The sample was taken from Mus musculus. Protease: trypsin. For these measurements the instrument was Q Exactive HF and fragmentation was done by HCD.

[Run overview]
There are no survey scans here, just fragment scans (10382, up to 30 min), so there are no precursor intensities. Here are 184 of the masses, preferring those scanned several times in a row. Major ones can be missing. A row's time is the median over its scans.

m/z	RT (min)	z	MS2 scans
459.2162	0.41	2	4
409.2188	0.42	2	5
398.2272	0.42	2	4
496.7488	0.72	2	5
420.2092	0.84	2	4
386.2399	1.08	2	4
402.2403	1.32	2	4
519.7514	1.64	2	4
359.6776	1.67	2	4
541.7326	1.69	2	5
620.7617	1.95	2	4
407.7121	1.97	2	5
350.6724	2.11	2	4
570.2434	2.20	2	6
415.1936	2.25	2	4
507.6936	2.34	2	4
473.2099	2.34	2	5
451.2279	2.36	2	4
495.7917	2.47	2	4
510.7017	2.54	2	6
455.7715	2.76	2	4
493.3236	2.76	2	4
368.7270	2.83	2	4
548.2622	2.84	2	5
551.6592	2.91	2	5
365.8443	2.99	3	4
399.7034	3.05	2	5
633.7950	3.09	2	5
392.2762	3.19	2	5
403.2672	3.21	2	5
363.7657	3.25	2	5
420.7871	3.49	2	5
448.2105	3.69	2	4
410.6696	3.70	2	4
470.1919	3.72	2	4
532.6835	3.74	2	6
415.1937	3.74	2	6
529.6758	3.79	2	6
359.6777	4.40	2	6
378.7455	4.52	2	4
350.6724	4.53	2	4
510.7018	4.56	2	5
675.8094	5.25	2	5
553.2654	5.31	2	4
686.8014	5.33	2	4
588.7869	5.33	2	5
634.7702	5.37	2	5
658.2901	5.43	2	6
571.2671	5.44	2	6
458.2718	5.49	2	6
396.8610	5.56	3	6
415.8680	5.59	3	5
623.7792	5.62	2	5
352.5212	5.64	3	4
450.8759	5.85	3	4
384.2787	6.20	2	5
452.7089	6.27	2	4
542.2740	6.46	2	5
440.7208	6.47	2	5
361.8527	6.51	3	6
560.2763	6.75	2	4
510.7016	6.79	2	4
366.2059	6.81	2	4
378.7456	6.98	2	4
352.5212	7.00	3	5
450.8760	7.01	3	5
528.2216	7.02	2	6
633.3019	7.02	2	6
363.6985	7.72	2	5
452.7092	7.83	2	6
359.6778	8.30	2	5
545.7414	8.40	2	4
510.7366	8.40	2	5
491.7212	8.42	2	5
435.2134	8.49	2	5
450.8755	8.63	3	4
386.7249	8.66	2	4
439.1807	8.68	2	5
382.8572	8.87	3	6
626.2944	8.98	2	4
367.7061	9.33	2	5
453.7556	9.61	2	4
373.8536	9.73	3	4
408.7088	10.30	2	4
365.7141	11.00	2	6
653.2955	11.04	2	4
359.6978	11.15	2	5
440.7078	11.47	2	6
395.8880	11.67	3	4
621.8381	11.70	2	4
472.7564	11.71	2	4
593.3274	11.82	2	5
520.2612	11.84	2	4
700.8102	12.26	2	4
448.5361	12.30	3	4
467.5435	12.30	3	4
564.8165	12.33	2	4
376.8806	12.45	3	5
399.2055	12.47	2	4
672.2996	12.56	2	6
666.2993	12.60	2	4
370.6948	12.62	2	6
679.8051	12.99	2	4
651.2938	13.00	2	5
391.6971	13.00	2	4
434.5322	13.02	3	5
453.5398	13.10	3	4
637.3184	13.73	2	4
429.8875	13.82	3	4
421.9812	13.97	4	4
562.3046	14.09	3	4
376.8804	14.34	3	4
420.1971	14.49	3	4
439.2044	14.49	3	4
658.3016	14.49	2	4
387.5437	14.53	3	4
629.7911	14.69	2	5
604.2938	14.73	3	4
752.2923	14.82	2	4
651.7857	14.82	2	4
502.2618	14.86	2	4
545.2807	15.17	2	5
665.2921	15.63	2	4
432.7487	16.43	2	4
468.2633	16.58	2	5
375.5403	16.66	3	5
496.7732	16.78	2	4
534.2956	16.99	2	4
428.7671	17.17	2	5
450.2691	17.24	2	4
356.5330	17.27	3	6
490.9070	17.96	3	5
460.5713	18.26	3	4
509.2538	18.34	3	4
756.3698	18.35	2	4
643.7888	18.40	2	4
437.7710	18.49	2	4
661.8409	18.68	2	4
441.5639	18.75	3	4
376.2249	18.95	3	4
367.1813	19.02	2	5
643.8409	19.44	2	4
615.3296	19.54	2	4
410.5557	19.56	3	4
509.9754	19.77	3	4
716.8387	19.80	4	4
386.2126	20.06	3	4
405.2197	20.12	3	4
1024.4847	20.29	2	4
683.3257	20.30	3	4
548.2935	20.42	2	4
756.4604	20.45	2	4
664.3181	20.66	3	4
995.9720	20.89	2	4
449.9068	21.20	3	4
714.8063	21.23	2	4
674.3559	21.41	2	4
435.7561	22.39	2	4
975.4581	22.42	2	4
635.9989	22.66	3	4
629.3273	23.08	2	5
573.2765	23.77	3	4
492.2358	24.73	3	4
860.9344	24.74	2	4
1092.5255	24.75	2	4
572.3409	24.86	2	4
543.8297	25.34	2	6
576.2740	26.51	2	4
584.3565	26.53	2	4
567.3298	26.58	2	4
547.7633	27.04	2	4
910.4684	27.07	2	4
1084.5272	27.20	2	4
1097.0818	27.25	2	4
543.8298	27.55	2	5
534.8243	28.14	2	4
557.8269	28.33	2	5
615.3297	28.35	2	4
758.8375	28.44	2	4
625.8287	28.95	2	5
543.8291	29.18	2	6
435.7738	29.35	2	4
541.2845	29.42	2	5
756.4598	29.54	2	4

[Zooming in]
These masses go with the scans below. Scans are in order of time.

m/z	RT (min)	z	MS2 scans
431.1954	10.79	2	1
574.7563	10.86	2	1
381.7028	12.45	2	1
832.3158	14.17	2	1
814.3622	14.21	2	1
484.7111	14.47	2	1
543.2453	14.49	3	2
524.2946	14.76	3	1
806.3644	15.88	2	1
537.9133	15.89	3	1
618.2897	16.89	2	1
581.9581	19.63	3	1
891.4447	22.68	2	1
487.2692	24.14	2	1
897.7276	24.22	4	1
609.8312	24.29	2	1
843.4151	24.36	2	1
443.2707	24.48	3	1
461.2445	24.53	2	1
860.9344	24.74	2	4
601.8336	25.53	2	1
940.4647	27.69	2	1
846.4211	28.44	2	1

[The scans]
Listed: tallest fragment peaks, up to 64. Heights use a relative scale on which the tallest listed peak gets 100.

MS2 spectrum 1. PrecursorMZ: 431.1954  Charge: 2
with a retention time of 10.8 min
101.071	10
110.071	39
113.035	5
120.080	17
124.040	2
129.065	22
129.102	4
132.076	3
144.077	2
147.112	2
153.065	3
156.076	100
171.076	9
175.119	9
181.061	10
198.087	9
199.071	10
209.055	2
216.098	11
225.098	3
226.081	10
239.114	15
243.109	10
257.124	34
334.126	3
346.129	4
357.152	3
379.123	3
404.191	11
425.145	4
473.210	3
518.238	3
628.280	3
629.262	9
Possible identities:
#1 TNQNFTH - 99%
Peak identities:
| m/z | ion |
|---|---|
| 156.08 | y(1) |
| 110.07 | immonium H |
| 257.12 | y(2) |
| 120.08 | immonium F |
| 239.11 | y(2)-H2O |
| 404.19 | y(3) |
| 216.10 | b(2) |
| 243.11 | NQ internal |
| 199.07 | b(2)-NH3 |
| 101.07 | immonium Q |
| 629.26 | y(5)-NH3 |
| 198.09 | b(2)-H2O |
| 518.24 | y(4) |
| 628.28 | y(5)-H2O |
| 357.15 | NQN internal |

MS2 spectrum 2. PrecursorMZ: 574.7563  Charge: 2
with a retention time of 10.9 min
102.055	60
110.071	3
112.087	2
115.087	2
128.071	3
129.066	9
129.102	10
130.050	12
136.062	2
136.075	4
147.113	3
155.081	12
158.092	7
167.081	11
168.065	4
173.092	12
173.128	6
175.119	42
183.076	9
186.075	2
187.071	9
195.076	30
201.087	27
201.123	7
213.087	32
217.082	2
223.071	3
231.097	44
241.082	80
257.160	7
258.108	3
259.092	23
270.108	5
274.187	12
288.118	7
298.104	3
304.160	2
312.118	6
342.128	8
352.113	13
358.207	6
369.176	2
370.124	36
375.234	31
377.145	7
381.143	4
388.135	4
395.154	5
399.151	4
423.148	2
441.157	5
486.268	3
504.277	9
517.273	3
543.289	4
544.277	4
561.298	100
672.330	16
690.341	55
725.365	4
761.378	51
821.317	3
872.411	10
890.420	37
Possible identities:
#1 EEEAEGETVR - 99%
Peak identities:
| m/z | ion |
|---|---|
| 561.30 | y(5) |
| 241.08 | b(2)-H2O |
| 102.06 | a(1) |
| 690.34 | y(6) |
| 761.38 | y(7) |
| 231.10 | a(2) |
| 175.12 | y(1) |
| 890.42 | y(8) |
| 370.12 | b(3)-H2O |
| 375.23 | y(3) |
| 201.09 | EA internal |
| 259.09 | b(2) |
| 672.33 | y(6)-H2O |
| 173.09 | EA-CO internal |
| 274.19 | y(2) |
| 872.41 | y(8)-H2O |
| 504.28 | y(4) |
| 183.08 | EA-H2O internal |
| 187.07 | EG internal |
| 288.12 | GET internal |
| 257.16 | y(2)-NH3 |
| 158.09 | y(1)-NH3 |
| 201.12 | TV internal |
| 358.21 | y(3)-NH3 |
| 173.13 | TV-CO internal |
| 270.11 | GET-H2O internal |
| 441.16 | b(4)-H2O |
| 544.28 | y(5)-NH3 |
| 543.29 | y(5)-H2O |
| 388.14 | b(3) |
| 258.11 | AEG internal |
| 486.27 | y(4)-H2O |
| 112.09 | immonium R-NH3 |

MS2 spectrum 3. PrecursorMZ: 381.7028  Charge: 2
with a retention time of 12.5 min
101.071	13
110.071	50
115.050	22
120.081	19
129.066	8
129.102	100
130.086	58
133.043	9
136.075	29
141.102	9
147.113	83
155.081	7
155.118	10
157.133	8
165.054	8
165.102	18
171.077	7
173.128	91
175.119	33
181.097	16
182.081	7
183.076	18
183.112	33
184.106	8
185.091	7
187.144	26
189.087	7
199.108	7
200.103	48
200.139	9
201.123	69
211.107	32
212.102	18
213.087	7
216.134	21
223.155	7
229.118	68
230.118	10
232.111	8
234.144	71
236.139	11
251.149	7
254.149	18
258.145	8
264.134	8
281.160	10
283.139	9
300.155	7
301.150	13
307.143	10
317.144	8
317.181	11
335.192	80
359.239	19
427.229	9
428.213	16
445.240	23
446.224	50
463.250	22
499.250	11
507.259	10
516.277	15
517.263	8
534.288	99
Possible identities:
#1 [+27.9949]-SLAQTSK - 80%
#2 S[+27.9949]LAQTSK - 5%
Peak identities for the leading candidate:
| m/z | ion |
|---|---|
| 129.10 | y(1)-H2O |
| 534.29 | y(5) |
| 147.11 | y(1) |
| 335.19 | y(3) |
| 234.14 | y(2) |
| 201.12 | a(2) |
| 229.12 | b(2) |
| 130.09 | y(1)-NH3 |
| 446.22 | y(4)-NH3 |
| 200.10 | AQ internal |
| 211.11 | b(2)-H2O |
| 445.24 | y(4)-H2O |
| 463.25 | y(4) |
| 216.13 | y(2)-H2O |
| 428.21 | b(4) |
| 516.28 | y(5)-H2O |
| 301.15 | AQT internal |
| 101.07 | immonium Q |
| 317.18 | y(3)-H2O |
| 283.14 | AQT-H2O internal |
| 317.14 | QTS internal |
| 517.26 | y(5)-NH3 |
| 171.08 | TS-H2O internal |
| 300.16 | b(3) |
| 189.09 | TS internal |

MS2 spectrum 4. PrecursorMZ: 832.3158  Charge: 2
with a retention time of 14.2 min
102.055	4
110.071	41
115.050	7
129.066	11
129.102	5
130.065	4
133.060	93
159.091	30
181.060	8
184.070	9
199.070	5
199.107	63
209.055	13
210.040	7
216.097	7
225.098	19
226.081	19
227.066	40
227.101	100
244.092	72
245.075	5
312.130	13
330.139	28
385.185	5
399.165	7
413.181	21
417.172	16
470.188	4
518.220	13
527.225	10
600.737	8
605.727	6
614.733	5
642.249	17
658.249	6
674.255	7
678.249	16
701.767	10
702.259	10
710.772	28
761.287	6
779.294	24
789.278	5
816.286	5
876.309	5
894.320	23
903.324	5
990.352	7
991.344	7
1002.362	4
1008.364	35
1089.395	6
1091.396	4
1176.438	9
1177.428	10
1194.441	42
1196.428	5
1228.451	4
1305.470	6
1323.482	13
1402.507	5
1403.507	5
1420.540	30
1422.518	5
Possible identities:
#1 DQPEWNDTC[+57.0215]TSHSS - 99%
Peak identities:
| m/z | ion |
|---|---|
| 227.10 | PE internal |
| 244.09 | b(2) |
| 199.11 | PE-CO internal |
| 1194.44 | y(10) |
| 110.07 | immonium H |
| 227.07 | b(2)-NH3 |
| 1008.36 | y(9) |
| 159.09 | immonium W |
| 1420.54 | y(12) |
| 330.14 | y(3) |
| 710.77 | y(12)++ |
| 779.29 | y(7) |
| 894.32 | y(8) |
| 413.18 | PEW internal |
| 226.08 | b(2)-H2O |
| 225.10 | SH internal |
| 642.25 | PEWND internal |
| 678.25 | y(6) |
| 417.17 | y(4) |
| 312.13 | y(3)-H2O |
| 1323.48 | y(11) |
| 518.22 | y(5) |
| 1177.43 | y(10)-NH3 |
| 527.23 | PEWN internal |
| 701.77 | y(12)-H2O++ |
| 702.26 | y(12)-NH3++ |
| 1176.44 | y(10)-H2O |
| 991.34 | y(9)-NH3 |
| 216.10 | a(2) |
| 399.17 | y(4)-H2O |
| 990.35 | y(9)-H2O |
| 761.29 | y(7)-H2O |
| 1305.47 | y(11)-H2O |
| 1403.51 | y(12)-NH3 |
| 876.31 | y(8)-H2O |
| 470.19 | b(4) |
| 102.06 | immonium E |

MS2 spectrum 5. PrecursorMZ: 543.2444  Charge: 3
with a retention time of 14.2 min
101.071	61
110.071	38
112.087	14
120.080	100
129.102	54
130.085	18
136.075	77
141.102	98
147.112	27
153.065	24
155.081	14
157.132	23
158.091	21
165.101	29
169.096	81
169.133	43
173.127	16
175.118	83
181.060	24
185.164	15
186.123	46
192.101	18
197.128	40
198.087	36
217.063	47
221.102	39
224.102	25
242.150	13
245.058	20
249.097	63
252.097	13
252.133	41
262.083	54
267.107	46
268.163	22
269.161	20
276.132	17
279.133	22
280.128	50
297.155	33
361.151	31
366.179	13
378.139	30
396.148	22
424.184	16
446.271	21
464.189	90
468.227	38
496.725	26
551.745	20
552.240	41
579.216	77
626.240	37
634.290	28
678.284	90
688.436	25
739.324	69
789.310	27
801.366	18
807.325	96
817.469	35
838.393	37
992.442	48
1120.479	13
Possible identities:
#1 M[+15.9949]NVFQK[+57.0215]EVDC[+57.0215]ER - 75%
Peak identities:
| m/z | ion |
|---|---|
| 120.08 | immonium F |
| 807.33 | y(6) |
| 678.28 | y(5) |
| 464.19 | y(3) |
| 175.12 | y(1) |
| 579.22 | y(4) |
| 101.07 | immonium Q |
| 262.08 | b(2) |
| 992.44 | y(7) |
| 552.24 | y(8)-NH3++ |
| 198.09 | b(2)-CH4SO |
| 297.16 | b(3)-CH4SO |
| 361.15 | b(3) |
| 634.29 | y(9)++ |
| 789.31 | y(6)-H2O |
| 496.73 | y(7)++ |
| 158.09 | y(1)-NH3 |
| 551.75 | y(8)-H2O++ |
| 245.06 | b(2)-NH3 |
| 112.09 | immonium R-NH3 |

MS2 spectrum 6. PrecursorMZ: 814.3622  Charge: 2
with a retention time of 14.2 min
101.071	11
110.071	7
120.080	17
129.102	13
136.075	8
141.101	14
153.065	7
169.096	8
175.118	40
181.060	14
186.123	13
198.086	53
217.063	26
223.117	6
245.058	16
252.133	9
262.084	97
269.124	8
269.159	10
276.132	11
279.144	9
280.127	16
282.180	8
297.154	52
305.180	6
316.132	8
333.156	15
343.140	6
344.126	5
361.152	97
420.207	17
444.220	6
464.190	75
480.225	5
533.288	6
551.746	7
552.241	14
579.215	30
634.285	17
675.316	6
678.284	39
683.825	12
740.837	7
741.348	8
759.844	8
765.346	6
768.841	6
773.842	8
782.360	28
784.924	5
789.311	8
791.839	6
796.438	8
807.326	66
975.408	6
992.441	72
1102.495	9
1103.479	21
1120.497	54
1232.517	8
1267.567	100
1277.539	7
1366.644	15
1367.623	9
Possible identities:
#1 M[+15.9949]NVFQK[+57.0215]EVDC[+57.0215]ER - 90%
Peak identities:
| m/z | ion |
|---|---|
| 1267.57 | y(9) |
| 262.08 | b(2) |
| 361.15 | b(3) |
| 464.19 | y(3) |
| 992.44 | y(7) |
| 807.33 | y(6) |
| 1120.50 | y(8) |
| 198.09 | b(2)-CH4SO |
| 297.15 | b(3)-CH4SO |
| 175.12 | y(1) |
| 678.28 | y(5) |
| 579.22 | y(4) |
| 782.36 | p-CH4SO++ |
| 1103.48 | y(8)-NH3 |
| 120.08 | immonium F |
| 634.29 | y(9)++ |
| 245.06 | b(2)-NH3 |
| 333.16 | a(3) |
| 1366.64 | y(10) |
| 552.24 | y(8)-NH3++ |
| 683.83 | y(10)++ |
| 101.07 | immonium Q |
| 276.13 | FQ internal |
| 1102.50 | y(8)-H2O |
| 789.31 | y(6)-H2O |
| 740.84 | y(11)++ |
| 551.75 | y(8)-H2O++ |
| 444.22 | b(4)-CH4SO |
| 343.14 | b(3)-H2O |
| 975.41 | y(7)-NH3 |
| 344.13 | b(3)-NH3 |

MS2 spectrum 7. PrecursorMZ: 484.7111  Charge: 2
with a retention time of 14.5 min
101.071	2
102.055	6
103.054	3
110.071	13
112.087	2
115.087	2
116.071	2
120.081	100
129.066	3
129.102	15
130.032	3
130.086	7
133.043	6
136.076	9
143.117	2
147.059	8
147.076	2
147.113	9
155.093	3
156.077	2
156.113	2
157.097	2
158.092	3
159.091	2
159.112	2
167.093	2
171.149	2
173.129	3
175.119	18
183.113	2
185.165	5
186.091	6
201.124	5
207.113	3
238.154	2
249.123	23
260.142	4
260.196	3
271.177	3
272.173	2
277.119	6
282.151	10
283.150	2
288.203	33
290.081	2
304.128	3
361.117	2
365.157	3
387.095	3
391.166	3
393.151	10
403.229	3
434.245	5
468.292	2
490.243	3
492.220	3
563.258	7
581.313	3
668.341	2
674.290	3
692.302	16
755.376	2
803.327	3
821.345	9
Possible identities:
#1 FEEC[+57.0215]DLR - 99%
Peak identities:
| m/z | ion |
|---|---|
| 120.08 | immonium F |
| 288.20 | y(2) |
| 249.12 | a(2) |
| 175.12 | y(1) |
| 692.30 | y(5) |
| 821.35 | y(6) |
| 563.26 | y(4) |
| 277.12 | b(2) |
| 102.06 | immonium E |
| 133.04 | immonium C(cam) |
| 803.33 | y(6)-H2O |
| 271.18 | y(2)-NH3 |
| 674.29 | y(5)-H2O |
| 158.09 | y(1)-NH3 |
| 403.23 | y(3) |
| 112.09 | immonium R-NH3 |
| 290.08 | EC[+57.0215] internal |

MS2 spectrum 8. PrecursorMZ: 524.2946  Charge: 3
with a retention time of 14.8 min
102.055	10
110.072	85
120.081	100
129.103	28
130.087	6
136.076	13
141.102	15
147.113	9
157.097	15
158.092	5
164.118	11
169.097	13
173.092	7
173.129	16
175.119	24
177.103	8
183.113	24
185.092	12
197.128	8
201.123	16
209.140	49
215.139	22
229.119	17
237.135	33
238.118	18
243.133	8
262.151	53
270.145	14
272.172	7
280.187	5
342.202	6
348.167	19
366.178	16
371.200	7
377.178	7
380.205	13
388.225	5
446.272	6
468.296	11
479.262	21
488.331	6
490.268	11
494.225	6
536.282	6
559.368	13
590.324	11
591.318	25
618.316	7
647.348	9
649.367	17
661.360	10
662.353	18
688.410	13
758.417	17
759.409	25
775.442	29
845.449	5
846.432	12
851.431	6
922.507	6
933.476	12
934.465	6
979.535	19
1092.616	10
Possible identities:
#1 HVEILGFSEAK[+57.0215]RK - 75%
Peak identities:
| m/z | ion |
|---|---|
| 120.08 | immonium F |
| 110.07 | immonium H |
| 209.14 | a(2) |
| 237.14 | b(2) |
| 775.44 | y(6) |
| 129.10 | y(1)-H2O |
| 215.14 | EI-CO internal |
| 479.26 | b(4) |
| 348.17 | b(3)-H2O |
| 979.54 | y(8) |
| 229.12 | VE internal |
| 758.42 | y(6)-NH3 |
| 649.37 | b(6) |
| 366.18 | b(3) |
| 201.12 | VE-CO internal |
| 559.37 | y(4) |
| 688.41 | y(5) |
| 490.27 | y(8)++ |
| 1092.62 | y(9) |
| 102.06 | immonium E |
| 147.11 | y(1) |
| 243.13 | EI internal |
| 922.51 | y(7) |
| 342.20 | VEI internal |
| 130.09 | y(1)-NH3 |
| 488.33 | y(3) |
| 280.19 | y(4)++ |
| 388.23 | y(6)++ |

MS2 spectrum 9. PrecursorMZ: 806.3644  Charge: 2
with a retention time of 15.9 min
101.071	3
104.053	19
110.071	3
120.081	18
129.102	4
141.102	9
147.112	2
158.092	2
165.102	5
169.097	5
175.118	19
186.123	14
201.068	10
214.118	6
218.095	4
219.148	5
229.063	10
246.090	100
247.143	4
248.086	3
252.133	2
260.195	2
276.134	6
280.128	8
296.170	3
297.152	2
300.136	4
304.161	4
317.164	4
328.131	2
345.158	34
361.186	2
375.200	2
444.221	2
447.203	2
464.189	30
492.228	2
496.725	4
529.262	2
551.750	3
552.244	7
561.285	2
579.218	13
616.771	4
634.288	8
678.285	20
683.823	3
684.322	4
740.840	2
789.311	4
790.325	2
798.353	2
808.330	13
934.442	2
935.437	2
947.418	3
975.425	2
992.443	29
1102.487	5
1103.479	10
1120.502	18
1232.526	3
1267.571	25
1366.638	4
Against scan 6, the neutral mass is about 16.00 Da lighter. Recurring here: that scan's y(5), y(7), y(8), y(9), y(9)++, y(10), y(10)++ and y(11)++. Shifted by that mass: scan 6's b(2) to 246.09, b(3) to 345.16.
Possible identities:
#1 MNVFQK[+57.0215]EVDC[+57.0215]ER - 65%
#2 MNVFQKE[+57.0215]VDC[+57.0215]ER - 10%
Peak identities for the leading candidate:
| m/z | ion |
|---|---|
| 246.09 | b(2) |
| 345.16 | b(3) |
| 464.19 | y(3) |
| 992.44 | y(7) |
| 1267.57 | y(9) |
| 678.29 | y(5) |
| 104.05 | immonium M |
| 175.12 | y(1) |
| 1120.50 | y(8) |
| 120.08 | immonium F |
| 186.12 | NV-CO internal |
| 579.22 | y(4) |
| 1103.48 | y(8)-NH3 |
| 229.06 | b(2)-NH3 |
| 634.29 | y(9)++ |
| 552.24 | y(8)-NH3++ |
| 214.12 | NV internal |
| 276.13 | FQ internal |
| 1102.49 | y(8)-H2O |
| 219.15 | VF-CO internal |
| 218.10 | a(2) |
| 304.16 | y(2) |
| 317.16 | a(3) |
| 789.31 | y(6)-H2O |
| 496.73 | y(7)++ |
| 247.14 | VF internal |
| 1366.64 | y(10) |
| 684.32 | y(10)++ 13C |
| 101.07 | immonium Q |
| 551.75 | y(8)-H2O++ |
| 683.82 | y(10)++ |
| 158.09 | y(1)-NH3 |
| 361.19 | NVF internal |
| 740.84 | y(11)++ |
| 375.20 | VFQ internal |
| 529.26 | K[+57.0215]EVD internal |
| 492.23 | b(4) |
| 975.43 | y(7)-NH3 |
| 934.44 | b(7) |
| 328.13 | b(3)-NH3 |

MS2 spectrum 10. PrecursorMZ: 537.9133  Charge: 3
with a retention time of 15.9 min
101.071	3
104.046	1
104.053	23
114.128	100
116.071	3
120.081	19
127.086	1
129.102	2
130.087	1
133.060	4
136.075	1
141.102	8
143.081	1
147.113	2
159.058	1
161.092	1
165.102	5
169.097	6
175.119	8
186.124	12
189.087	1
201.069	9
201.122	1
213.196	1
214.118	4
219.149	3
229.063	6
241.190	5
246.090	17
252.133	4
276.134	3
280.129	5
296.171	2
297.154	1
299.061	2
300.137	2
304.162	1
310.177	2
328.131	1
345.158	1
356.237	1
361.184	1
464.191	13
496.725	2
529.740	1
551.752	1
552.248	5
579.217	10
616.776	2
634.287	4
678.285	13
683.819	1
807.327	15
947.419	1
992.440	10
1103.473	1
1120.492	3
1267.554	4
Relative to scan 6, this peptide measures about 15.99 Da lighter. The peaks in common include that scan's y(3), y(4), y(5), y(6), y(7), y(8), y(9)++ and y(10)++. Moved by the same mass: that scan's b(2) to 246.09, b(3) to 345.16.
Possible identities:
#1 MNVFQK[+57.0215]EVDC[+57.0215]ER - 90%
Peak identities:
| m/z | ion |
|---|---|
| 104.05 | immonium M |
| 120.08 | immonium F |
| 246.09 | b(2) |
| 807.33 | y(6) |
| 678.29 | y(5) |
| 464.19 | y(3) |
| 186.12 | NV-CO internal |
| 579.22 | y(4) |
| 992.44 | y(7) |
| 175.12 | y(1) |
| 229.06 | b(2)-NH3 |
| 214.12 | NV internal |
| 634.29 | y(9)++ |
| 1120.49 | y(8) |
| 101.07 | immonium Q |
| 276.13 | FQ internal |
| 496.73 | y(7)++ |
| 345.16 | b(3) |
| 551.75 | y(8)-H2O++ |
| 683.82 | y(10)++ |
| 361.18 | NVF internal |
| 1103.47 | y(8)-NH3 |
| 304.16 | y(2) |
| 328.13 | b(3)-NH3 |

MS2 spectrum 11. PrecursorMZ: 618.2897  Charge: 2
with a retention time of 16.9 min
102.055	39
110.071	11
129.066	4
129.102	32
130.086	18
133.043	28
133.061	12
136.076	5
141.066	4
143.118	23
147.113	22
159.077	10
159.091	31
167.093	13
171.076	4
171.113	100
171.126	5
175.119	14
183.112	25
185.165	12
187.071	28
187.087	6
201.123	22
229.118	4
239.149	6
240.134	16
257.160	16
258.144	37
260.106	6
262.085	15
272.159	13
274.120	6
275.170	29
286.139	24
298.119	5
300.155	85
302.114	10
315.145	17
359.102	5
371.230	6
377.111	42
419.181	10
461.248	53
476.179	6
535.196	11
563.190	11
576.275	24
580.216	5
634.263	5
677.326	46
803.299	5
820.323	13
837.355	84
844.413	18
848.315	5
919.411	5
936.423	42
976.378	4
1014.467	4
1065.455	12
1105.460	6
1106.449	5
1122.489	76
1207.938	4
Possible identities:
#1 IGEVC[+57.0215]TDWQK - 99%
Peak identities:
| m/z | ion |
|---|---|
| 171.11 | b(2) |
| 300.16 | b(3) |
| 837.36 | y(6) |
| 1122.49 | y(9) |
| 461.25 | y(3) |
| 677.33 | y(5) |
| 936.42 | y(7) |
| 377.11 | C[+57.0215]TD internal |
| 102.06 | immonium E |
| 258.14 | y(2)-NH3 |
| 129.10 | y(1)-H2O |
| 159.09 | immonium W |
| 275.17 | y(2) |
| 187.07 | GE internal |
| 133.04 | immonium C(cam) |
| 286.14 | GEV internal |
| 576.28 | y(4) |
| 143.12 | a(2) |
| 147.11 | y(1) |
| 201.12 | EV-CO internal |
| 130.09 | y(1)-NH3 |
| 315.15 | WQ internal |
| 257.16 | y(2)-H2O |
| 262.09 | C[+57.0215]T internal |
| 272.16 | a(3) |
| 820.32 | y(6)-NH3 |
| 563.19 | C[+57.0215]TDW internal |
| 419.18 | y(6)++ |
| 302.11 | DW internal |
| 159.08 | GE-CO internal |
| 260.11 | VC[+57.0215] internal |
| 476.18 | VC[+57.0215]TD internal |
| 274.12 | DW-CO internal |
| 1105.46 | y(9)-NH3 |
| 359.10 | C[+57.0215]TD-H2O internal |
| 229.12 | EV internal |

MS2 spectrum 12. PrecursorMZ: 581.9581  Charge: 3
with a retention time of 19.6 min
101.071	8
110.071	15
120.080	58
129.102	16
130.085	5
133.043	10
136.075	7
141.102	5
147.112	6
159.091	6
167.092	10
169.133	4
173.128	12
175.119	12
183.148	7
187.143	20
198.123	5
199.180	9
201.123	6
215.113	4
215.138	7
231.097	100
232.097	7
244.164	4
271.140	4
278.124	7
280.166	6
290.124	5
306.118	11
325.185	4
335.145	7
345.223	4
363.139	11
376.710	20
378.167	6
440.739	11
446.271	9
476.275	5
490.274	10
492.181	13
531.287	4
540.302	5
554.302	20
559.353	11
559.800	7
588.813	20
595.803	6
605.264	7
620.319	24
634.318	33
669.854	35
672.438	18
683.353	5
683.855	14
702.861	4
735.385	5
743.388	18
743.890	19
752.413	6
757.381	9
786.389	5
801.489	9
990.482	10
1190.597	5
Possible identities:
#1 RGGRPLDQVQC[+57.0215]VFPD - 99%
Peak identities:
| m/z | ion |
|---|---|
| 231.10 | y(2) |
| 120.08 | immonium F |
| 634.32 | b(11)++ |
| 554.30 | b(10)++ |
| 376.71 | b(7)++ |
| 683.86 | b(12)++ |
| 440.74 | b(8)++ |
| 133.04 | immonium C(cam) |
| 490.27 | b(9)++ |
| 757.38 | b(13)++ |
| 101.07 | immonium Q |
| 378.17 | y(3) |
| 752.41 | b(7) |
| 735.39 | b(7)-NH3 |

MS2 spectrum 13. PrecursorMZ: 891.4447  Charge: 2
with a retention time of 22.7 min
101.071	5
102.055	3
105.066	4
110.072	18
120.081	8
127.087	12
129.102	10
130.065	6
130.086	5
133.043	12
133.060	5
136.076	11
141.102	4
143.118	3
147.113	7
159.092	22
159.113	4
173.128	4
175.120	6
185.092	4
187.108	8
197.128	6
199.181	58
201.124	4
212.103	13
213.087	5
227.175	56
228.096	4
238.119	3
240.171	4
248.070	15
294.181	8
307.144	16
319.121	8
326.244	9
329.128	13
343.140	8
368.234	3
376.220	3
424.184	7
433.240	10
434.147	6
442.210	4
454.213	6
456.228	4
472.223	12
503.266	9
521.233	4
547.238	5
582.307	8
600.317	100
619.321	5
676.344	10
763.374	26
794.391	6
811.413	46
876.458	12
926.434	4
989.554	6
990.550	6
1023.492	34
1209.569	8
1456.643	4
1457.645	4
Possible identities:
#1 LIVSC[+57.0215]WPDPNPPVC[+57.0215]K - 90%
Peak identities:
| m/z | ion |
|---|---|
| 600.32 | y(5) |
| 199.18 | a(2) |
| 227.18 | b(2) |
| 811.41 | y(7) |
| 1023.49 | y(9) |
| 159.09 | immonium W |
| 307.14 | y(2) |
| 248.07 | SC[+57.0215] internal |
| 212.10 | PN internal |
| 133.04 | immonium C(cam) |
| 129.10 | y(1)-H2O |
| 503.27 | y(4) |
| 326.24 | b(3) |
| 187.11 | VS internal |
| 294.18 | PPV internal |
| 1209.57 | y(10) |
| 147.11 | y(1) |
| 424.18 | PDPN internal |
| 434.15 | SC[+57.0215]W internal |
| 794.39 | y(7)-NH3 |
| 197.13 | PV internal |
| 454.21 | PPVC[+57.0215] internal |
| 130.09 | y(1)-NH3 |
| 213.09 | PD internal |
| 1457.65 | y(12) 13C |
| 1456.64 | y(12) |
| 926.43 | y(8) |
| 185.09 | PD-CO internal |
| 159.11 | VS-CO internal |
| 521.23 | PDPNP internal |

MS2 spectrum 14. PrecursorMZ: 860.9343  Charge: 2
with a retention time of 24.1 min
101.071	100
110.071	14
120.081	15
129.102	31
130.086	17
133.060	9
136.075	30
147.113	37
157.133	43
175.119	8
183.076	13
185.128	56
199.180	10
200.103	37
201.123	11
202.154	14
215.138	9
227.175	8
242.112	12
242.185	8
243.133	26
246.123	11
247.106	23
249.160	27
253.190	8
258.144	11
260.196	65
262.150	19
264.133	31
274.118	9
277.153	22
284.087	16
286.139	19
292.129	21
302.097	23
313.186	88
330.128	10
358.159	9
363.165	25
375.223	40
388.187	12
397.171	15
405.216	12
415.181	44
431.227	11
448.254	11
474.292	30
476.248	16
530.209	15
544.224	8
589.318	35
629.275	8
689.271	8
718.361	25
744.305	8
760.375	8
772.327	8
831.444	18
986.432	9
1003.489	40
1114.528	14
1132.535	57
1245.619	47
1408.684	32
Possible identities:
#1 LAQYLED[+57.0215]LEDVDLK - 75%
Peak identities:
| m/z | ion |
|---|---|
| 101.07 | immonium Q |
| 313.19 | b(3) |
| 260.20 | y(2) |
| 185.13 | b(2) |
| 1245.62 | y(10) |
| 415.18 | LED[+57.0215] internal |
| 157.13 | a(2) |
| 1003.49 | y(8) |
| 375.22 | y(3) |
| 200.10 | AQ internal |
| 147.11 | y(1) |
| 589.32 | y(5) |
| 1408.68 | y(11) |
| 264.13 | QY-CO internal |
| 129.10 | y(1)-H2O |
| 474.29 | y(4) |
| 136.08 | immonium Y |
| 249.16 | YL-CO internal |
| 243.13 | LE internal |
| 363.17 | AQY internal |
| 718.36 | y(6) |
| 302.10 | ED[+57.0215] internal |
| 277.15 | YL internal |
| 292.13 | QY internal |
| 286.14 | D[+57.0215]L internal |
| 831.44 | y(7) |
| 130.09 | y(1)-NH3 |
| 284.09 | ED[+57.0215]-H2O internal |
| 476.25 | b(4) |
| 530.21 | D[+57.0215]LED internal |
| 397.17 | LED[+57.0215]-H2O internal |
| 258.14 | D[+57.0215]L-CO internal |
| 448.25 | a(4) |
| 330.13 | DVD internal |
| 215.14 | LE-CO internal |
| 358.16 | LED internal |
| 544.22 | ED[+57.0215]LE internal |
| 242.19 | y(2)-H2O |

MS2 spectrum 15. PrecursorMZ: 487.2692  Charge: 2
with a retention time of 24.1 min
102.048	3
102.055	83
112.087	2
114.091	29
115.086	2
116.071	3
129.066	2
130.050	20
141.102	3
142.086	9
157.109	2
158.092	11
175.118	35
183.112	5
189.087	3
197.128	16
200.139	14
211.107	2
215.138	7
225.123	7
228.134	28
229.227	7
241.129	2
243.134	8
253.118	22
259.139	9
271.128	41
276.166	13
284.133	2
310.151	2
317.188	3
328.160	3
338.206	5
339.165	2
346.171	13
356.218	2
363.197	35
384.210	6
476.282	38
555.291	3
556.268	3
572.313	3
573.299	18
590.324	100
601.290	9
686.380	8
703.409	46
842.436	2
Possible identities:
#1 [+27.9949]-IEINLSTR - 80%
Peak identities:
| m/z | ion |
|---|---|
| 590.32 | y(5) |
| 102.06 | immonium E |
| 703.41 | y(6) |
| 271.13 | b(2) |
| 476.28 | y(4) |
| 363.20 | y(3) |
| 175.12 | y(1) |
| 114.09 | a(1) |
| 228.13 | IN internal |
| 253.12 | b(2)-H2O |
| 573.30 | y(5)-NH3 |
| 200.14 | IN-CO internal |
| 346.17 | y(3)-NH3 |
| 276.17 | y(2) |
| 158.09 | y(1)-NH3 |
| 142.09 | b(1) |
| 259.14 | y(2)-NH3 |
| 243.13 | a(2) |
| 686.38 | y(6)-NH3 |
| 384.21 | b(3) |
| 572.31 | y(5)-H2O |
| 189.09 | ST internal |
| 157.11 | y(1)-H2O |
| 356.22 | a(3) |
| 112.09 | immonium R-NH3 |

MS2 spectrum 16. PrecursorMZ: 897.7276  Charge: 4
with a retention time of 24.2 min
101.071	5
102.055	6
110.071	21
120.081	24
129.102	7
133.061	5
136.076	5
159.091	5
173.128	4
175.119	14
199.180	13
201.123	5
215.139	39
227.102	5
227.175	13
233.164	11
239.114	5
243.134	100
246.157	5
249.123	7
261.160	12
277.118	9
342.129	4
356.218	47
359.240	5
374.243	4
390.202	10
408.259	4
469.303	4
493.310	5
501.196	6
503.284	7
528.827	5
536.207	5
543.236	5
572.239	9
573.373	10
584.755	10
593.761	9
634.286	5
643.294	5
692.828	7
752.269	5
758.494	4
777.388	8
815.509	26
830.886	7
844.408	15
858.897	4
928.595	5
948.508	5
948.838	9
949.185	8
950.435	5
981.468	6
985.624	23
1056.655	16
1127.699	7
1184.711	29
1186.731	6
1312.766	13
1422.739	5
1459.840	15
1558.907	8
Possible identities:
#1 LELLFEPEDGHSEPVHTVVFQGAAGIGK[+57.0215]TILAR - 90%
Peak identities:
| m/z | ion |
|---|---|
| 243.13 | b(2) |
| 356.22 | b(3) |
| 215.14 | a(2) |
| 1184.71 | y(12) |
| 815.51 | y(7) |
| 120.08 | immonium F |
| 985.62 | y(9) |
| 110.07 | immonium H |
| 1056.66 | y(10) |
| 1459.84 | y(14) |
| 175.12 | y(1) |
| 227.18 | LL internal |
| 199.18 | LL-CO internal |
| 1312.77 | y(13) |
| 261.16 | LF internal |
| 233.16 | LF-CO internal |
| 390.20 | LFE internal |
| 573.37 | y(5) |
| 948.84 | y(27)+++ 13C |
| 277.12 | FE internal |
| 1558.91 | y(15) |
| 1127.70 | y(11) |
| 503.28 | ELLF internal |
| 249.12 | FE-CO internal |
| 102.06 | immonium E |
| 536.21 | PEDGH internal |
| 528.83 | y(10)++ |
| 239.11 | HT internal |
| 227.10 | EP internal |
| 928.60 | y(8) |
| 246.16 | y(2) |
| 948.51 | y(27)+++ |
| 101.07 | immonium Q |
| 359.24 | y(3) |
| 201.12 | TV internal |
| 493.31 | y(9)++ |
| 408.26 | y(7)++ |
| 758.49 | y(6) |
| 469.30 | b(4) |
| 342.13 | PED internal |
| 173.13 | TV-CO internal |
| 374.24 | LLF internal |

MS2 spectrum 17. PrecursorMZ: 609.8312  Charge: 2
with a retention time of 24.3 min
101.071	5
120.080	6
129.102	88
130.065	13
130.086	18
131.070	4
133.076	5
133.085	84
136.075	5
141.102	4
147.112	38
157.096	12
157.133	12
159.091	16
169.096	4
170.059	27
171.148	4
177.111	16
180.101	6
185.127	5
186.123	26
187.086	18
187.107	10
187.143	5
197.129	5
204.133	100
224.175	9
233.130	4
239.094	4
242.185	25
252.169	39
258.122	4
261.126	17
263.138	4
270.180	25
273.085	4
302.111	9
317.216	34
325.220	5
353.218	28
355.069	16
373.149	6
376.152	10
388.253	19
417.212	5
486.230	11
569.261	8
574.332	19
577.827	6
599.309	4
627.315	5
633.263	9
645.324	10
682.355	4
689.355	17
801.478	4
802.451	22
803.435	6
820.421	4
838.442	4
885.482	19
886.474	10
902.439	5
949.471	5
Possible identities:
#1 [+27.9949]-KIM[+15.9949]LDWALGK - 90%
Peak identities:
| m/z | ion |
|---|---|
| 204.13 | y(2) |
| 129.10 | a(1) |
| 252.17 | b(2)-H2O |
| 147.11 | y(1) |
| 317.22 | y(3) |
| 353.22 | b(3)-CH4SO |
| 186.12 | y(2)-H2O |
| 270.18 | b(2) |
| 242.19 | a(2) |
| 388.25 | y(4) |
| 574.33 | y(5) |
| 885.48 | y(8)-CH4SO |
| 130.09 | y(1)-NH3 |
| 261.13 | IM[+15.9949] internal |
| 689.36 | y(6) |
| 159.09 | immonium W |
| 157.10 | b(1) |
| 157.13 | AL-CO internal |
| 486.23 | LDWA internal |
| 376.15 | M[+15.9949]LD internal |
| 645.32 | b(5) |
| 187.11 | y(2)-NH3 |
| 302.11 | DW internal |
| 373.15 | DWA internal |
| 577.83 | p-CH4SO++ |
| 949.47 | y(8) |
| 185.13 | AL internal |
| 902.44 | b(7) |
| 627.32 | b(5)-H2O |
| 417.21 | b(3) |
| 838.44 | b(7)-CH4SO |
| 258.12 | WA internal |
| 233.13 | IM[+15.9949]-CO internal |

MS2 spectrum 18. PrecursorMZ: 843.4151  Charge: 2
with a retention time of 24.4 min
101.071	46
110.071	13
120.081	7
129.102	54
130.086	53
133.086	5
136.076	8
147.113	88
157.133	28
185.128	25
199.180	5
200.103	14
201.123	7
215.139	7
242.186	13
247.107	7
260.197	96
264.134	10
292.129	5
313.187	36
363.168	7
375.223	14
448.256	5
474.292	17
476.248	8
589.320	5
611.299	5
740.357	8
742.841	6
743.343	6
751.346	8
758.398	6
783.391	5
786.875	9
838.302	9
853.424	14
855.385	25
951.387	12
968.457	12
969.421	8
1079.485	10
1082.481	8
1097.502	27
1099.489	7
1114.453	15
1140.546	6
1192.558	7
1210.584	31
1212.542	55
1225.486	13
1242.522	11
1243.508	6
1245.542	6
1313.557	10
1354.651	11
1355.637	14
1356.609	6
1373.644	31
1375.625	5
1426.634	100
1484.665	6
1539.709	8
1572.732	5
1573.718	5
Possible identities:
#1 LAQYLEDLEDVDLK plus a sodium ion in place of a proton (+21.982 Da), site not determined - 90%
Peak identities:
| m/z | ion |
|---|---|
| 1426.63 | b(12) |
| 260.20 | y(2) |
| 147.11 | y(1) |
| 1212.54 | b(10) |
| 129.10 | y(1)-H2O |
| 130.09 | y(1)-NH3 |
| 101.07 | immonium Q |
| 313.19 | b(3) |
| 1373.64 | y(11) |
| 1210.58 | y(10) |
| 157.13 | a(2) |
| 1097.50 | b(9) |
| 855.39 | b(7) |
| 185.13 | b(2) |
| 474.29 | y(4) |
| 375.22 | y(3) |
| 200.10 | AQ internal |
| 1355.64 | y(11)-H2O |
| 242.19 | y(2)-H2O |
| 264.13 | QY-CO internal |
| 786.88 | y(13)++ |
| 136.08 | immonium Y |
| 476.25 | b(4) |
| 751.35 | y(12)++ |
| 1539.71 | b(13) |
| 363.17 | AQY internal |
| 1192.56 | y(10)-H2O |
| 743.34 | y(12)-NH3++ 13C |
| 742.84 | y(12)-NH3++ |
| 1356.61 | y(11)-NH3 |
| 1484.67 | y(12)-NH3 |
| 292.13 | QY internal |
| 589.32 | y(5) |
| 448.26 | a(4) |
| 1572.73 | y(13) |

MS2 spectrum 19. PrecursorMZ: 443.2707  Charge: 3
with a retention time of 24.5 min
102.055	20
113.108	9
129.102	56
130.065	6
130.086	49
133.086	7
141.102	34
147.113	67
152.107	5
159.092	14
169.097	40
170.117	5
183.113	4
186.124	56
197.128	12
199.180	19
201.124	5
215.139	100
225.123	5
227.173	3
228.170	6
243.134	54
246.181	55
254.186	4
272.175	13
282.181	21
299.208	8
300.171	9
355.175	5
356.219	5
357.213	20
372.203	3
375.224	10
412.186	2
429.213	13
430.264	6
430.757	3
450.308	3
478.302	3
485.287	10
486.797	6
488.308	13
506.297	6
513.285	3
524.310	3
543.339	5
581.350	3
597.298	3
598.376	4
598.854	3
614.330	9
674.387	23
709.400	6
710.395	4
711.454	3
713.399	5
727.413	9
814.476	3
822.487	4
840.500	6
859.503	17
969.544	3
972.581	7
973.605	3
Possible identities:
#1 LELLK[+57.0215]WIEVK - 75%
Peak identities:
| m/z | ion |
|---|---|
| 215.14 | a(2) |
| 147.11 | y(1) |
| 129.10 | y(1)-H2O |
| 246.18 | y(2) |
| 243.13 | b(2) |
| 130.09 | y(1)-NH3 |
| 674.39 | y(5) |
| 102.06 | immonium E |
| 357.21 | y(3)-H2O |
| 199.18 | LL-CO internal |
| 859.50 | y(6) |
| 159.09 | immonium W |
| 272.18 | WI-CO internal |
| 429.21 | WIE internal |
| 488.31 | y(4) |
| 375.22 | y(3) |
| 485.29 | LK[+57.0215]W internal |
| 300.17 | WI internal |
| 614.33 | K[+57.0215]WIE internal |
| 299.21 | LK[+57.0215] internal |
| 972.58 | y(7) |
| 228.17 | y(2)-H2O |
| 840.50 | b(6) |
| 486.80 | y(7)++ |
| 356.22 | b(3) |
| 225.12 | b(2)-H2O |
| 543.34 | y(8)++ |
| 598.38 | LLK[+57.0215]W internal |
| 822.49 | b(6)-H2O |
| 227.17 | LL internal |
| 598.85 | y(9)-H2O++ |
| 372.20 | K[+57.0215]W internal |

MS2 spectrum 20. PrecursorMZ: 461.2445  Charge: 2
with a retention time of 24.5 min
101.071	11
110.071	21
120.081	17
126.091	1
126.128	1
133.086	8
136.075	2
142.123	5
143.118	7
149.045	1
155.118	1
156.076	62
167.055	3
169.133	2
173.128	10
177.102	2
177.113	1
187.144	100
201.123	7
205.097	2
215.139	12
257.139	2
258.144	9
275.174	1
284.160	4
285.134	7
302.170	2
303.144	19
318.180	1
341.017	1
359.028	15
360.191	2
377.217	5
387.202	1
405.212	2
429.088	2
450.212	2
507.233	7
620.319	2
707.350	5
Possible identities:
#1 TLSLGFFH - 99%
Peak identities:
| m/z | ion |
|---|---|
| 187.14 | a(2) |
| 156.08 | y(1) |
| 110.07 | immonium H |
| 303.14 | y(2) |
| 120.08 | immonium F |
| 215.14 | b(2) |
| 173.13 | LS-CO internal |
| 258.14 | SLG internal |
| 201.12 | LS internal |
| 285.13 | y(2)-H2O |
| 507.23 | y(4) |
| 707.35 | y(6) |
| 284.16 | b(3)-H2O |
| 205.10 | GF internal |
| 405.21 | SLGF internal |
| 620.32 | y(5) |
| 177.10 | GF-CO internal |
| 450.21 | y(3) |
| 302.17 | b(3) |
| 318.18 | LGF internal |

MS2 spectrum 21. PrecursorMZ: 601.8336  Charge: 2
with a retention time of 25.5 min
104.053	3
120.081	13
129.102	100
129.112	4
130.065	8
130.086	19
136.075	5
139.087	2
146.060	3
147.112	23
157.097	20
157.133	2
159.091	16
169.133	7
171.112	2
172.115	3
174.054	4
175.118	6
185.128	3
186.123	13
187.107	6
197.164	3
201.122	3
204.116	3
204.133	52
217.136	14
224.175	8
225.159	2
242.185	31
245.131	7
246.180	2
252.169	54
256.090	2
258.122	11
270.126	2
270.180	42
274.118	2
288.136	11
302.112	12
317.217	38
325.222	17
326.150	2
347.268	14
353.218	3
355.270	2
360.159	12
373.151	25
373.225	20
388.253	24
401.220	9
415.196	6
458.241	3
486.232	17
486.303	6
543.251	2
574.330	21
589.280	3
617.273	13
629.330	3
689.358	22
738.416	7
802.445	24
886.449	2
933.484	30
Compared with scan 17, the neutral mass is about 16.00 Da lighter. Recurring here: scan 17's b(1), b(2), y(1), y(2), y(3), y(4), y(5) and y(6). Shifted by that mass: that scan's b(3) to 401.22, b(5) to 629.33, b(7) to 886.45, y(8) to 933.48.
Possible identities:
#1 [+27.9949]-KIMLDWALGK - 90%
Peak identities:
| m/z | ion |
|---|---|
| 129.10 | a(1) |
| 252.17 | b(2)-H2O |
| 204.13 | y(2) |
| 270.18 | b(2) |
| 317.22 | y(3) |
| 242.19 | a(2) |
| 933.48 | y(8) |
| 373.15 | DWA internal |
| 388.25 | y(4) |
| 802.45 | y(7) |
| 147.11 | y(1) |
| 689.36 | y(6) |
| 574.33 | y(5) |
| 373.23 | a(3) |
| 157.10 | b(1) |
| 130.09 | y(1)-NH3 |
| 486.23 | LDWA internal |
| 159.09 | immonium W |
| 217.14 | IM-CO internal |
| 186.12 | y(2)-H2O |
| 302.11 | DW internal |
| 360.16 | MLD internal |
| 258.12 | WA internal |
| 401.22 | b(3) |
| 245.13 | IM internal |
| 415.20 | LDW internal |
| 187.11 | y(2)-NH3 |
| 629.33 | b(5) |
| 104.05 | immonium M |
| 458.24 | y(8)-H2O++ |
| 185.13 | AL internal |
| 886.45 | b(7) |
| 157.13 | AL-CO internal |
| 274.12 | DW-CO internal |
| 171.11 | LG internal |

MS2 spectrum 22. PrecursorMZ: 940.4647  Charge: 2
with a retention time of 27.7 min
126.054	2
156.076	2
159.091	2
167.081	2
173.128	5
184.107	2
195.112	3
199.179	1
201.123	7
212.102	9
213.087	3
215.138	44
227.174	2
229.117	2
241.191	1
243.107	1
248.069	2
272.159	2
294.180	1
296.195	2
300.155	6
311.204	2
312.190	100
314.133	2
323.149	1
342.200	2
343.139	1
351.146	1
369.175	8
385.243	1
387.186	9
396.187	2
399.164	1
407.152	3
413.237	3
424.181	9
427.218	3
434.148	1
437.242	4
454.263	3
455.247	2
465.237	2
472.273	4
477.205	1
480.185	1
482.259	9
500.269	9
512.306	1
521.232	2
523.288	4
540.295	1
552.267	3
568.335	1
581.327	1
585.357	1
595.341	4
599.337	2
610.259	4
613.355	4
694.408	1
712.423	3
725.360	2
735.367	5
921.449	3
Possible identities:
#1 SLADLIVSC[+57.0215]WPDPNPPV - 99%
Peak identities:
| m/z | ion |
|---|---|
| 312.19 | y(3) |
| 215.14 | y(2) |
| 482.26 | b(5)-H2O |
| 212.10 | PN internal |
| 424.18 | PDPN internal |
| 500.27 | b(5) |
| 387.19 | b(4) |
| 369.18 | b(4)-H2O |
| 201.12 | b(2) |
| 300.16 | LAD internal |
| 173.13 | a(2) |
| 735.37 | y(7) |
| 613.36 | b(6) |
| 523.29 | y(5) |
| 595.34 | b(6)-H2O |
| 472.27 | a(5) |
| 213.09 | PD internal |
| 712.42 | b(7) |
| 195.11 | PP internal |
| 921.45 | y(8) |
| 413.24 | LADL internal |
| 272.16 | b(3) |
| 159.09 | immonium W |
| 184.11 | PN-CO internal |
| 229.12 | DL internal |
| 521.23 | PDPNP internal |
| 227.17 | LI internal |
| 342.20 | DLI internal |
| 248.07 | SC[+57.0215] internal |
| 434.15 | SC[+57.0215]W internal |
| 399.16 | WPD internal |
| 585.36 | a(6) |
| 294.18 | y(3)-H2O |
| 694.41 | b(7)-H2O |
| 199.18 | LI-CO internal |

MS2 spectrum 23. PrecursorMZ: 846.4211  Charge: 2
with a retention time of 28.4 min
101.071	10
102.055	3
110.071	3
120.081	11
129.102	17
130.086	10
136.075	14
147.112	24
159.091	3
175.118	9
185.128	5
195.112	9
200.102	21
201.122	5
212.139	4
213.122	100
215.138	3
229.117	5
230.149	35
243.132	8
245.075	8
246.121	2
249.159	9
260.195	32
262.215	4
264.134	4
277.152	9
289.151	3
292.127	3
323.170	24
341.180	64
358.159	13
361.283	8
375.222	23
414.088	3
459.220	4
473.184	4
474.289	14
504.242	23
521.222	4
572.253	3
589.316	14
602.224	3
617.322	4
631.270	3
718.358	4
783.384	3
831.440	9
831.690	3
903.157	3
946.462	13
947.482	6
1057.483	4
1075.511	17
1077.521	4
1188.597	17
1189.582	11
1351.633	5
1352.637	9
Compared with scan 18, the neutral mass is about 6.01 Da heavier. Recurring here: that scan's y(1), y(2), y(3), y(4) and y(5).
Possible identities:
#1 [+27.9949]-LAQYLEDLEDVDLK - 85%
Peak identities:
| m/z | ion |
|---|---|
| 213.12 | b(2) |
| 341.18 | b(3) |
| 260.20 | y(2) |
| 323.17 | b(3)-H2O |
| 147.11 | y(1) |
| 375.22 | y(3) |
| 504.24 | b(4) |
| 200.10 | AQ internal |
| 1188.60 | y(10) |
| 129.10 | y(1)-H2O |
| 1075.51 | y(9) |
| 474.29 | y(4) |
| 136.08 | immonium Y |
| 589.32 | y(5) |
| 946.46 | y(8) |
| 358.16 | LED internal |
| 130.09 | y(1)-NH3 |
| 101.07 | immonium Q |
| 277.15 | YL internal |
| 195.11 | b(2)-H2O |
| 831.44 | y(7) |
| 249.16 | YL-CO internal |
| 245.08 | ED internal |
| 243.13 | LE internal |
| 201.12 | DL-CO internal |
| 229.12 | DL internal |
| 185.13 | a(2) |
| 718.36 | y(6) |
| 473.18 | DLED internal |
| 521.22 | YLED internal |
| 617.32 | b(5) |
| 264.13 | QY-CO internal |
| 215.14 | LE-CO internal |
| 292.13 | QY internal |
| 102.06 | immonium E |

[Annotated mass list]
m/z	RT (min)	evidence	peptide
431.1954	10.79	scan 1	TNQNFTH
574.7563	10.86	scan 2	EEEAEGETVR
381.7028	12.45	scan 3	[+27.9949]-SLAQTSK (site uncertain)
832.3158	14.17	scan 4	DQPEWNDTC[+57.0215]TSHSS
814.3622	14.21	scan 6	M[+15.9949]NVFQK[+57.0215]EVDC[+57.0215]ER
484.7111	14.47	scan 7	FEEC[+57.0215]DLR
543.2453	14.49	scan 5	M[+15.9949]NVFQK[+57.0215]EVDC[+57.0215]ER (uncertain)
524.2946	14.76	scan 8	HVEILGFSEAK[+57.0215]RK (uncertain)
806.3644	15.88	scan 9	MNVFQK[+57.0215]EVDC[+57.0215]ER (uncertain)
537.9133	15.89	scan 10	MNVFQK[+57.0215]EVDC[+57.0215]ER
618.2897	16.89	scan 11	IGEVC[+57.0215]TDWQK
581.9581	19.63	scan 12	RGGRPLDQVQC[+57.0215]VFPD
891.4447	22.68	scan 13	LIVSC[+57.0215]WPDPNPPVC[+57.0215]K
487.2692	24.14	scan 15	[+27.9949]-IEINLSTR (uncertain)
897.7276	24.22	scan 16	LELLFEPEDGHSEPVHTVVFQGAAGIGK[+57.0215]TILAR
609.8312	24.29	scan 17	[+27.9949]-KIM[+15.9949]LDWALGK
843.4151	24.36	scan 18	LAQYLEDLEDVDLK with a sodium ion in place of a proton (+21.982 Da); the site is not settled
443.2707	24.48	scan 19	LELLK[+57.0215]WIEVK (uncertain)
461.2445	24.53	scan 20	TLSLGFFH
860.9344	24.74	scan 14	LAQYLED[+57.0215]LEDVDLK (uncertain)
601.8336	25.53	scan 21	[+27.9949]-KIMLDWALGK
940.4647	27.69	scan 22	SLADLIVSC[+57.0215]WPDPNPPV
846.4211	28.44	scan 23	[+27.9949]-LAQYLEDLEDVDLK